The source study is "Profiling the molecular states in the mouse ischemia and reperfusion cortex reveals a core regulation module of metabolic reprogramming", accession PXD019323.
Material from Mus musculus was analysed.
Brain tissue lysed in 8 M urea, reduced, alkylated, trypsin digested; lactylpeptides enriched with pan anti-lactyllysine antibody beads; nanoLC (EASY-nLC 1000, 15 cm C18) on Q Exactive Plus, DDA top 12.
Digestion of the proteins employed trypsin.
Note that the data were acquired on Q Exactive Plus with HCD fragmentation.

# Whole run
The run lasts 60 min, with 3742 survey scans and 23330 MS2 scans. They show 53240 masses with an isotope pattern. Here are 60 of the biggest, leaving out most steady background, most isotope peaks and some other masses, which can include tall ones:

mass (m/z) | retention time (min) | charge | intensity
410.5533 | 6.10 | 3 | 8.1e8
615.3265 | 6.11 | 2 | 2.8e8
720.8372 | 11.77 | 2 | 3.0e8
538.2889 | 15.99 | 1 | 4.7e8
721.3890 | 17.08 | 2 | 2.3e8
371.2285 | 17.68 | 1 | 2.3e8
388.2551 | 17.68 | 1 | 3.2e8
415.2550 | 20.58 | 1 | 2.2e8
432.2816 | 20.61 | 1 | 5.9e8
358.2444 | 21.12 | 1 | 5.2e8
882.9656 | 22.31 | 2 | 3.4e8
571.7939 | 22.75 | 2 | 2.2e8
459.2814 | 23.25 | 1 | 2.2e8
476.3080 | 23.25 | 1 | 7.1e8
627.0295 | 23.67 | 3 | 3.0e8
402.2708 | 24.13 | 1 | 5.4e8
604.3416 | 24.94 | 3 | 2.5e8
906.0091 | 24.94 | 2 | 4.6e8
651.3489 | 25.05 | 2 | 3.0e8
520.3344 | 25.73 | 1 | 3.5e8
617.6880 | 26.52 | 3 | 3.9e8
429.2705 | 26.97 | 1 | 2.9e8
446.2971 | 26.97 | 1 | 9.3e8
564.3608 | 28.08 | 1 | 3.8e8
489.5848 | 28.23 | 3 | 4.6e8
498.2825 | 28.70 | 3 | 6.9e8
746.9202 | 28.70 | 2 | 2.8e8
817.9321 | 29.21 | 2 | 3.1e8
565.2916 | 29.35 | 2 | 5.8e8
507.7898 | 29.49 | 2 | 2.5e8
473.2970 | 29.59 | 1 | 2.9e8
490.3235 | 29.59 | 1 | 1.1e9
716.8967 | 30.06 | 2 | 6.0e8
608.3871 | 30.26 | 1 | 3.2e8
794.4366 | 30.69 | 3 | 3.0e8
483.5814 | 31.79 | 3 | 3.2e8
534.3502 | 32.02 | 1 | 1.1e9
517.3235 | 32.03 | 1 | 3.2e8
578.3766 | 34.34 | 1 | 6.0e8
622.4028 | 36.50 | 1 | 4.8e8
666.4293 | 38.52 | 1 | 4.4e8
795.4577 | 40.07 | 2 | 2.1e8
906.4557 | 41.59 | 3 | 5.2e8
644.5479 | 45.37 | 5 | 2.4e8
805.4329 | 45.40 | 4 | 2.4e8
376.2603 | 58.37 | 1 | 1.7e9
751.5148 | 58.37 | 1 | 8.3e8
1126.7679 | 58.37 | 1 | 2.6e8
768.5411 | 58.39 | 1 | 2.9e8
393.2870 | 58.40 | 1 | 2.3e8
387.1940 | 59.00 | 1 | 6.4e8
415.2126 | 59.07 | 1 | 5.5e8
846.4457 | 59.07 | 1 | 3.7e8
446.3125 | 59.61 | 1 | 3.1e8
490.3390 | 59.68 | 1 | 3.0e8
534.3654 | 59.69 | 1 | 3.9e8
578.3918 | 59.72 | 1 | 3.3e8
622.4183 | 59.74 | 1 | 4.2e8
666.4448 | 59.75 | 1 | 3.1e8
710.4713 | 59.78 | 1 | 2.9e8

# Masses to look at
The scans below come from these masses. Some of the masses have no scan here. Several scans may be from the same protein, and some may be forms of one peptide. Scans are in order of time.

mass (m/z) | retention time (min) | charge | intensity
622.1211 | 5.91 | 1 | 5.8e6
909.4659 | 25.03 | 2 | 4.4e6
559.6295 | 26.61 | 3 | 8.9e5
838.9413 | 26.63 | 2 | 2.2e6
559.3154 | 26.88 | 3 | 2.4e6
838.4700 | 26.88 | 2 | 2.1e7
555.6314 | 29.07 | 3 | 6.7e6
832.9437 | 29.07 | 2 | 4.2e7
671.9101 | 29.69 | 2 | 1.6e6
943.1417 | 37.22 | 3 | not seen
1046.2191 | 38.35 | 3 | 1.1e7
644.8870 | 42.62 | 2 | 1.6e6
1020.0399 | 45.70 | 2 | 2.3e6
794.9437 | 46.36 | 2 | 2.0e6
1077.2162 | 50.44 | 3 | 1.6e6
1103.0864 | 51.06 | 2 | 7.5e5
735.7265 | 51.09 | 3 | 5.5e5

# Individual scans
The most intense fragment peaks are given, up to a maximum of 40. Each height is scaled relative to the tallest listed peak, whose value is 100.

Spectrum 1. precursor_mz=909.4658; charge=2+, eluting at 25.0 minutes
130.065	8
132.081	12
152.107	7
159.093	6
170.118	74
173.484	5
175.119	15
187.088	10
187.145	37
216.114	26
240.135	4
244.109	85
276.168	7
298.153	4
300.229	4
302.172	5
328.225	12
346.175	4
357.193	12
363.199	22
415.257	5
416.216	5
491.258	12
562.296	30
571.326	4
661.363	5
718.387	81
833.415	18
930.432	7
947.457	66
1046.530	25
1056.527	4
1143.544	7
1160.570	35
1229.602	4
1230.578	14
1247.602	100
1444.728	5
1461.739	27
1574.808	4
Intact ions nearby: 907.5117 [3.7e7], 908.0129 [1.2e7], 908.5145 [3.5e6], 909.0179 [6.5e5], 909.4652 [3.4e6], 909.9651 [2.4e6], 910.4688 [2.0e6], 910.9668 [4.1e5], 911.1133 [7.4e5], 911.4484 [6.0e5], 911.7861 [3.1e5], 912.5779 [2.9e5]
Assignments:
175.12 y1 +R
276.17 y2 +T
363.20 y3 +S
491.26 y4 +Q
562.30 y5 +A
661.36 y6 +V
718.39 y7 +G
833.42 y8 +D
947.46 y9 +N
1046.53 y10 +V
1160.57 y11 +N
1247.60 y12 +S
1461.74 y13 +K[hydroxyisobutyryl]
1574.81 y14 +L
244.11 b2 +GW
357.19 b3 +L
571.33 b4 +K[hydroxyisobutyryl]
346.18 y3-NH3
930.43 y9-NH3
1143.54 y11-NH3
1229.60 y12-H2O
1230.58 y12-NH3
216.11 a2
300.23 int LK[hydroxyisobutyryl]-CO
302.17 int K[hydroxyisobutyryl]S
328.23 int LK[hydroxyisobutyryl]
415.26 int LK[hydroxyisobutyryl]S
416.22 int K[hydroxyisobutyryl]SN
159.09 W immonium
First choice: GWLK[hydroxyisobutyryl]SNVNDGVAQSTR (confidence 90%)

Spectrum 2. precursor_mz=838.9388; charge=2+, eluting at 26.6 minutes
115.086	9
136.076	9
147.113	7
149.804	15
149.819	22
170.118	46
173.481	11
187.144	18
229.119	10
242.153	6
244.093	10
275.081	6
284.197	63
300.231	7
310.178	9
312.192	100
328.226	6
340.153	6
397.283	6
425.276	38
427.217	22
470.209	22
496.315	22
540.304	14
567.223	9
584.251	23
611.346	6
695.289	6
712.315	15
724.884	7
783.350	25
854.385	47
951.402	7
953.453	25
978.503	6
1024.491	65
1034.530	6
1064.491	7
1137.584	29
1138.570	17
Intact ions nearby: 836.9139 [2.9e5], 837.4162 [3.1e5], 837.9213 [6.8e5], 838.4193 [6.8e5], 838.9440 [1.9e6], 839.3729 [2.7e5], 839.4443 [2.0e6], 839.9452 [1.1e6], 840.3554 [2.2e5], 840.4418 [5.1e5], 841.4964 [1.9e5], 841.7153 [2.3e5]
Assignments:
147.11 y1 +K
310.18 y2 +Y
470.21 y3 +C[Carbamidomethyl]
584.25 y4 +N
712.32 y5 +Q
783.35 y6 +A
854.39 y7 +A
953.45 y8 +V
1024.49 y9 +A
1137.58 y10 +I
724.88 y12²⁺ +PK[hydroxyisobutyryl]
229.12 b2 +LD
540.30 b4 +PK[hydroxyisobutyryl]
567.22 y4-NH3
695.29 y5-NH3
242.15 int AVA
275.08 int NC[Carbamidomethyl]
284.20 int IAV
300.23 int K[hydroxyisobutyryl]I-CO
312.19 int PK[hydroxyisobutyryl]
328.23 int K[hydroxyisobutyryl]I
425.28 int PK[hydroxyisobutyryl]I
496.32 int PK[hydroxyisobutyryl]IA
136.08 Y immonium
First choice: LDPK[hydroxyisobutyryl]IAVAAQNC[Carbamidomethyl]YK (confidence 90%)

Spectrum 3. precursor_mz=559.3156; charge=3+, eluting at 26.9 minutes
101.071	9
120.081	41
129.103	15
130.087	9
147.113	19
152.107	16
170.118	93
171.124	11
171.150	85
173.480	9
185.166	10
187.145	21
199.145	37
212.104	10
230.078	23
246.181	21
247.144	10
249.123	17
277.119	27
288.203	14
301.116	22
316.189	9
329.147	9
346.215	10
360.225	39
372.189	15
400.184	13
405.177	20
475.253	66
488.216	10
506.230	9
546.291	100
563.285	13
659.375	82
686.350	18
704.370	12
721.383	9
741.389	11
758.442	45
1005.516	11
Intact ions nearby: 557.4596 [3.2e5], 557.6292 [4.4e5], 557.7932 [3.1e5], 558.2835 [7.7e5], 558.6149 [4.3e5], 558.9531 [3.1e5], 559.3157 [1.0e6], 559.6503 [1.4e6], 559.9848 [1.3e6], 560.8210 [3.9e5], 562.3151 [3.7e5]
Assignments:
147.11 y1 +K
246.18 y2 +V
360.23 y3 +N
546.29 y5 +AD
659.38 y6 +I
758.44 y7 +V
199.15 b2 +VV
346.22 b3 +F
475.25 b4 +E
704.37 b6 +QT
129.10 y1-H2O
130.09 y1-NH3
686.35 b6-H2O
171.15 a2
230.08 int DN
247.14 int VF
249.12 int FE-CO
277.12 int FE
301.12 int ADN
316.19 int TK[hydroxyisobutyryl]
329.15 int DNV
400.18 int ADNV
405.18 int FEQ
506.23 int FEQT
101.07 Q immonium
120.08 F immonium
First choice: VVFEQTK[hydroxyisobutyryl]VIADNVK (confidence 90%)

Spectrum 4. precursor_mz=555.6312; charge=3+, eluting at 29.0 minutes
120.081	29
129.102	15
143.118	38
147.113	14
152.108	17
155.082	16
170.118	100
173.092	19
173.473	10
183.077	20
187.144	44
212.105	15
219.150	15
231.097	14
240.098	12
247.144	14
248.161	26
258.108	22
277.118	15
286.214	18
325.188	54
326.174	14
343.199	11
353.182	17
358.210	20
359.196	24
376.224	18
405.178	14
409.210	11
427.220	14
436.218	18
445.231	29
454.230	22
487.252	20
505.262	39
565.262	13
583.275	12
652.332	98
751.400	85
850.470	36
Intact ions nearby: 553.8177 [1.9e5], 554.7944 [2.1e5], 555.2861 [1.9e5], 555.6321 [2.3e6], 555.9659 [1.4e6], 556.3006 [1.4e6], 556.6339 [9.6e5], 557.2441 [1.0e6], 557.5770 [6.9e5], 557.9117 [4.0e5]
Assignments:
147.11 y1 +K
248.16 y2 +T
376.22 y3 +Q
505.26 y4 +E
652.33 y5 +F
751.40 y6 +V
850.47 y7 +V
258.11 b3 +EAG
129.10 y1-H2O
358.21 y3-H2O
359.20 y3-NH3
487.25 y4-H2O
183.08 b2-H2O
240.10 b3-H2O
353.18 b4-H2O
454.23 b5-H2O
583.28 b6-H2O
173.09 a2
219.15 int VF-CO
231.10 int TE
247.14 int VF
277.12 int FE
343.20 int AGIT
405.18 int FEQ
427.22 int TEK[hydroxyisobutyryl]-H2O
445.23 int TEK[hydroxyisobutyryl]
120.08 F immonium
First choice: EAGITEK[hydroxyisobutyryl]VVFEQTK (confidence 90%)

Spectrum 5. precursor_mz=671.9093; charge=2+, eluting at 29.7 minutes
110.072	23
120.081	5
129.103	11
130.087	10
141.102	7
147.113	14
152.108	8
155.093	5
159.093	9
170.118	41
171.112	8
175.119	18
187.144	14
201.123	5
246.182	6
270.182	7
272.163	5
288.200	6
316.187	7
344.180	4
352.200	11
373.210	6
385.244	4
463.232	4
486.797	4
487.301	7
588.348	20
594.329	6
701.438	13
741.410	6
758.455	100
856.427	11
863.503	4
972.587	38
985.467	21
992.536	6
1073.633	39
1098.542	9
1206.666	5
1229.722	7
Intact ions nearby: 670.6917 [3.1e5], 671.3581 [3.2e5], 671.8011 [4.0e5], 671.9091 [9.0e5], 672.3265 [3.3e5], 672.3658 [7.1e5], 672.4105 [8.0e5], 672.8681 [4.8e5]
Assignments:
175.12 y1 +R
487.30 y4 +QAL
588.35 y5 +T
701.44 y6 +L
758.46 y7 +G
972.59 y8 +K[hydroxyisobutyryl]
486.80 y8²⁺
1073.63 y9 +T
1229.72 y11 +GV
171.11 b2 +LG
270.18 b3 +V
201.12 int VT
272.16 int K[hydroxyisobutyryl]G
316.19 int TK[hydroxyisobutyryl]
373.21 int TK[hydroxyisobutyryl]G
385.24 int K[hydroxyisobutyryl]GL
First choice: LGVTK[hydroxyisobutyryl]GLTQALR (confidence 90%)

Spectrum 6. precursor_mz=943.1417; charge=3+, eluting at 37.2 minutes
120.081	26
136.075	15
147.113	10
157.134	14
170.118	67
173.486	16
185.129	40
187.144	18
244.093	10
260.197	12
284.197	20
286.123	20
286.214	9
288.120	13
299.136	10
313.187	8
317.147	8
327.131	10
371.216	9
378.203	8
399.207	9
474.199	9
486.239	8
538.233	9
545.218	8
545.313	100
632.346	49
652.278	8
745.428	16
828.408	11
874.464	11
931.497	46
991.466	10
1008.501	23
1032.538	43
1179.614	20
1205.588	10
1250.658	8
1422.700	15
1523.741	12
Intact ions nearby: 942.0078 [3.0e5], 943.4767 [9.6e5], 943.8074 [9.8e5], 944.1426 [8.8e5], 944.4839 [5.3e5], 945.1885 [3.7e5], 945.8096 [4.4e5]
Assignments:
147.11 y1 +K
260.20 y2 +I
545.31 y5 +PGM
632.35 y6 +S
745.43 y7 +I
874.46 y8 +E
931.50 y9 +G
1032.54 y10 +T
1179.61 y11 +F
1250.66 y12 +A
1422.70 y14 +N[Deamidated]G
1523.74 y15 +T
185.13 b2 +IA
284.20 b3 +V
828.41 b8
991.47 b9 +Y
1205.59 b10 +K[hydroxyisobutyryl]
157.13 a2
244.09 int N[Deamidated]GA
286.12 int PGM
288.12 int TGE
313.19 int AVAA
378.20 int YK[hydroxyisobutyryl]
399.21 int PGMI
538.23 int C[Carbamidomethyl]YK[hydroxyisobutyryl]
652.28 int NC[Carbamidomethyl]YK[hydroxyisobutyryl]
120.08 F immonium
136.08 Y immonium
First choice: IAVAAQNC[Carbamidomethyl]YK[hydroxyisobutyryl]VTN[Deamidated]GAFTGEISPGMIK (confidence 90%)

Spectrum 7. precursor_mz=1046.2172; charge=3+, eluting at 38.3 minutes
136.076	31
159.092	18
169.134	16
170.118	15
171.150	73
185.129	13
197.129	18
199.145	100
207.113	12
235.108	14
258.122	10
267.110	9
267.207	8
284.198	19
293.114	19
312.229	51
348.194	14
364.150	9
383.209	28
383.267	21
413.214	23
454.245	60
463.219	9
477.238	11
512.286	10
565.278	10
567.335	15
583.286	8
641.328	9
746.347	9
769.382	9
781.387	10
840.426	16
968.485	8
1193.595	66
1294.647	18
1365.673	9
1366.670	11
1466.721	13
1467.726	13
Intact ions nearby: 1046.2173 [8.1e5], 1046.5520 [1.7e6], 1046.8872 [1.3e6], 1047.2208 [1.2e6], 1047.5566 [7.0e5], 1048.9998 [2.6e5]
Assignments:
413.21 y3 +HEK
207.11 y3²⁺
512.29 y4 +V
641.33 y5 +E
769.38 y6 +Q
840.43 y7 +A
968.49 y8 +Q
1193.60 y10 +PQ
1294.65 y11 +T
1365.67 y12 +A
1466.72 y13 +T
199.15 b2 +VV
312.23 b3 +L
383.27 b4 +A
171.15 a2
169.13 int PV-CO
185.13 int LA
197.13 int PV
235.11 int AY
267.11 int HE
284.20 int VLA
293.11 int YE
348.19 int LAY
364.15 int AYE
383.21 int PVW
454.25 int PVWA
477.24 int LAYE
567.34 int PVWAI
136.08 Y immonium
159.09 W immonium
1366.67 y12 13C
1467.73 y13 13C
First choice: VVLAYEPVWAIGTGK[hydroxyisobutyryl]TATPQQAQEVHEK (confidence 35%)

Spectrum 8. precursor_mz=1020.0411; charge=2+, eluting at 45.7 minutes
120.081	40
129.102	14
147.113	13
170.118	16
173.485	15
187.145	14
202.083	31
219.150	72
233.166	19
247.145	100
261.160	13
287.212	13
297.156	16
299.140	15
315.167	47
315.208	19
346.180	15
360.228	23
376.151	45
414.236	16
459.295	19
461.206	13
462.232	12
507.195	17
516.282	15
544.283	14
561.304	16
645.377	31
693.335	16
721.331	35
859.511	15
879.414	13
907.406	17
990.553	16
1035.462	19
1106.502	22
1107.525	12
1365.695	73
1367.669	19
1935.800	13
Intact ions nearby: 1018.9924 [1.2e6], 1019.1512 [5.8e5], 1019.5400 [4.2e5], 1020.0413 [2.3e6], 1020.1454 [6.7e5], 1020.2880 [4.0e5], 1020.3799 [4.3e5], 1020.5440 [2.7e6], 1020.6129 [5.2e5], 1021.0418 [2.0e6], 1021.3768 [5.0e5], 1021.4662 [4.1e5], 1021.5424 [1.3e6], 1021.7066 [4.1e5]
Assignments:
147.11 y1 +K
459.30 y4 +QAI
645.38 y5 +W
859.51 y6 +K[hydroxyisobutyryl]
990.55 y7 +M
1365.70 y10 +PYD
247.15 b2 +VF
360.23 b3 +I
561.30 b5 +SN
129.10 y1-H2O
544.28 b5-NH3
219.15 a2
202.08 int SN
233.17 int FI-CO
261.16 int FI
297.16 int ISN-H2O
315.17 int ISN
346.18 int MK[hydroxyisobutyryl]
376.15 int PYD
461.21 int DMK[hydroxyisobutyryl]
507.20 int PYDM
721.33 int PYDMK[hydroxyisobutyryl]
907.41 int PYDMK[hydroxyisobutyryl]W
120.08 F immonium
First choice: VFISNIPYDMK[hydroxyisobutyryl]WQAIK (confidence 90%)

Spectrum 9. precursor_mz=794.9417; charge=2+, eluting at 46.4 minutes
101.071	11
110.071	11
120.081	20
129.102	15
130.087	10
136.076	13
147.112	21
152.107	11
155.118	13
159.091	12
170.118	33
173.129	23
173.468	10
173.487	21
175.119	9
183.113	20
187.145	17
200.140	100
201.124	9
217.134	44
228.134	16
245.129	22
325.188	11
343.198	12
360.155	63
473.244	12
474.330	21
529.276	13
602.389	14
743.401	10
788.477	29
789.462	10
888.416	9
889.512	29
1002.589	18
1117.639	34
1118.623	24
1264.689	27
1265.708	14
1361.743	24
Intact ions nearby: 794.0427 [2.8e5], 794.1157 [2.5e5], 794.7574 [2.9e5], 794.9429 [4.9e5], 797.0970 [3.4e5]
Assignments:
147.11 y1 +K
474.33 y3 +K[hydroxyisobutyryl]L
602.39 y4 +Q
788.48 y5 +W
889.51 y6 +T
1002.59 y7 +L
1117.64 y8 +D
1264.69 y9 +F
1361.74 y10 +P
228.13 b2 +NL
325.19 b3 +P
129.10 y1-H2O
130.09 y1-NH3
200.14 a2
217.13 int PF-CO
245.13 int PF
343.20 int QK[hydroxyisobutyryl]
360.16 int PFD
529.28 int WQK[hydroxyisobutyryl]
101.07 Q immonium
120.08 F immonium
159.09 W immonium
First choice: NLPFDLTWQK[hydroxyisobutyryl]LK (confidence 90%)

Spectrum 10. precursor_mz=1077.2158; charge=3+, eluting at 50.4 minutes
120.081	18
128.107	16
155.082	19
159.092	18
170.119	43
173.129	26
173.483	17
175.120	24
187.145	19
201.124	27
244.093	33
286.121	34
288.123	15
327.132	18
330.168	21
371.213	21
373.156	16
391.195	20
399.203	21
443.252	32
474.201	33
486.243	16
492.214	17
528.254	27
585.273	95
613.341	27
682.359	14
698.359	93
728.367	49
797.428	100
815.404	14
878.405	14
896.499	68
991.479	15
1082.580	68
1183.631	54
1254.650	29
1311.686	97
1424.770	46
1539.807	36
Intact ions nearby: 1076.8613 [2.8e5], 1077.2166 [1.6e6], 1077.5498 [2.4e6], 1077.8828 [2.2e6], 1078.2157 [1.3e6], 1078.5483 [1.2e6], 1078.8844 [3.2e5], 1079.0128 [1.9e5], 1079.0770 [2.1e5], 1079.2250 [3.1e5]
Assignments:
175.12 y1 +R
391.20 y3 +SE
528.25 y4 +H
585.27 y5 +G
698.36 y6 +L
797.43 y7 +V
896.50 y8 +V
1082.58 y9 +W
1183.63 y10 +T
1254.65 y11 +A
1311.69 y12 +G
1424.77 y13 +L
1539.81 y14 +D
201.12 b2 +VT
991.48 b10
173.13 a2
155.08 int PG
244.09 int N[Deamidated]GA
286.12 int PGM
330.17 int K[hydroxyisobutyryl]D
373.16 int SPGM
443.25 int IK[hydroxyisobutyryl]D
613.34 int PGMIK[hydroxyisobutyryl]
728.37 int PGMIK[hydroxyisobutyryl]D
120.08 F immonium
159.09 W immonium
First choice: VTN[Deamidated]GAFTGEISPGMIK[hydroxyisobutyryl]DLGATWVVLGHSER (confidence 40%)

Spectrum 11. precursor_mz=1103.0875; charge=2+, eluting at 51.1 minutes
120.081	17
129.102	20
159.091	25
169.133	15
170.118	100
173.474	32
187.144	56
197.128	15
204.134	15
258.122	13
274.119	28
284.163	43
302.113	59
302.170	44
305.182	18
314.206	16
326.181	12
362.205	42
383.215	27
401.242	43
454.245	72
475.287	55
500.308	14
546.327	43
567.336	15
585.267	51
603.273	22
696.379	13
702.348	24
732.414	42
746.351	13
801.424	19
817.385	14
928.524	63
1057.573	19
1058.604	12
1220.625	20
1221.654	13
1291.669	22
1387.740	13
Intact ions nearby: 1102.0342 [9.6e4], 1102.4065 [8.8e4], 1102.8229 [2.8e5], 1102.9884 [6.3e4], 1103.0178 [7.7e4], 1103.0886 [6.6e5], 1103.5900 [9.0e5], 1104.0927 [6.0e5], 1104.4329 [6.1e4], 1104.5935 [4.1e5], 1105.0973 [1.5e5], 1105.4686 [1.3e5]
Assignments:
204.13 y2 +GK
305.18 y3 +T
362.21 y4 +G
475.29 y5 +I
546.33 y6 +A
732.41 y7 +W
928.52 y9 +PV
1057.57 y10 +E
1220.63 y11 +Y
1291.67 y12 +A
302.11 b2 +DW
603.27 b4 +SK[hydroxyisobutyryl]
702.35 b5 +V
801.42 b6 +V
129.10 y1-H2O
1387.74 y13-NH3
585.27 b4-H2O
274.12 a2
169.13 int PV-CO
197.13 int PV
258.12 int WA
284.16 int SK[hydroxyisobutyryl]-H2O
302.17 int SK[hydroxyisobutyryl]
314.21 int K[hydroxyisobutyryl]V
401.24 int SK[hydroxyisobutyryl]V
454.25 int PVWA
500.31 int SK[hydroxyisobutyryl]VV
159.09 W immonium
First choice: DWSK[hydroxyisobutyryl]VVLAYEPVWAIGTGK (confidence 90%)

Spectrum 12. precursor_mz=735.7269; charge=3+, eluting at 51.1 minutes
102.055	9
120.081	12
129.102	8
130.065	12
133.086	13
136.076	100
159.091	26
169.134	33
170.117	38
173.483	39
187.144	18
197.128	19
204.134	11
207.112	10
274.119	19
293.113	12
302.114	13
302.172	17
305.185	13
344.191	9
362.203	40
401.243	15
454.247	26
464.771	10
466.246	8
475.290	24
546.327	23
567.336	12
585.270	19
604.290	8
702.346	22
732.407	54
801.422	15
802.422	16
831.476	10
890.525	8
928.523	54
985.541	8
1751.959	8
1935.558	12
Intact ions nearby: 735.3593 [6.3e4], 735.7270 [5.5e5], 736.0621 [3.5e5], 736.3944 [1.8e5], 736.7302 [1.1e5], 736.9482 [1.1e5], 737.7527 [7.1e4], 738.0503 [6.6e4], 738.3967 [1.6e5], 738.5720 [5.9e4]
Same neutral mass as scan 11, at another charge and at about the same time. Shared peaks include that scan's b6, y2, y3, y4, y5, y6, y7 and y9.
Assignments:
204.13 y2 +GK
305.19 y3 +T
362.20 y4 +G
475.29 y5 +I
546.33 y6 +A
732.41 y7 +W
831.48 y8 +V
928.52 y9 +P
464.77 y9²⁺
302.11 b2 +DW
702.35 b5 +SK[hydroxyisobutyryl]V
801.42 b6 +V
985.54 b8 +LA
129.10 y1-H2O
344.19 y4-H2O
585.27 b4-H2O
274.12 a2
169.13 int PV-CO
197.13 int PV
293.11 int YE
302.17 int SK[hydroxyisobutyryl]
401.24 int SK[hydroxyisobutyryl]V
454.25 int PVWA
102.06 E immonium
136.08 Y immonium
159.09 W immonium
First choice: DWSK[hydroxyisobutyryl]VVLAYEPVWAIGTGK (confidence 90%)

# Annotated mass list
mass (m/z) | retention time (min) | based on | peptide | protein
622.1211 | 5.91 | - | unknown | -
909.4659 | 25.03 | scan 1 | GWLK[hydroxyisobutyryl]SNVNDGVAQSTR | Tpi1
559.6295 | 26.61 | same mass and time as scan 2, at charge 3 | LDPK[hydroxyisobutyryl]IAVAAQNC[Carbamidomethyl]YK | Tpi1
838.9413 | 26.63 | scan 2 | LDPK[hydroxyisobutyryl]IAVAAQNC[Carbamidomethyl]YK | Tpi1
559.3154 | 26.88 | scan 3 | VVFEQTK[hydroxyisobutyryl]VIADNVK | Tpi1
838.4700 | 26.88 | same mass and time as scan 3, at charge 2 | VVFEQTK[hydroxyisobutyryl]VIADNVK | Tpi1
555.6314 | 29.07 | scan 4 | EAGITEK[hydroxyisobutyryl]VVFEQTK | Tpi1
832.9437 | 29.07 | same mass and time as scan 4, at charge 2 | EAGITEK[hydroxyisobutyryl]VVFEQTK | Tpi1
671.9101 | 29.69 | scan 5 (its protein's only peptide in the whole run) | LGVTK[hydroxyisobutyryl]GLTQALR | RIKEN cDNA D430041D05 gene (A0A2R8VKG2) (rests on one peptide)
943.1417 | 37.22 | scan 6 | IAVAAQNC[Carbamidomethyl]YK[hydroxyisobutyryl]VTN[Deamidated]GAFTGEISPGMIK | Tpi1
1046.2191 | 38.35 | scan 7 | VVLAYEPVWAIGTGK[hydroxyisobutyryl]TATPQQAQEVHEK (only a guess) | Tpi1, if the peptide is right
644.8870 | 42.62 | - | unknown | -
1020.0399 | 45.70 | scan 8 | VFISNIPYDMK[hydroxyisobutyryl]WQAIK | Myef2
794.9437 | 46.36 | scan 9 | NLPFDLTWQK[hydroxyisobutyryl]LK | Myef2
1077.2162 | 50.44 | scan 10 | VTN[Deamidated]GAFTGEISPGMIK[hydroxyisobutyryl]DLGATWVVLGHSER (only a guess) | Tpi1, if the peptide is right
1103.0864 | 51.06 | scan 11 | DWSK[hydroxyisobutyryl]VVLAYEPVWAIGTGK | Tpi1
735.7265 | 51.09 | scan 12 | DWSK[hydroxyisobutyryl]VVLAYEPVWAIGTGK | Tpi1

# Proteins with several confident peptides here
- Scans 1, 2, 3, 4, 6, 11 and 12: 6 peptides of Triosephosphate isomerase (Tpi1, P17751). These scans cover residues 56-85, 136-175 and 191-206 of its 249 residues. Scans 7 and 10 may belong here too.
- Scans 8 and 9: 2 peptides of Myelin expression factor 2 (Myef2, Q8C854). These scans cover residues 93-108 and 520-531 of its 591 residues.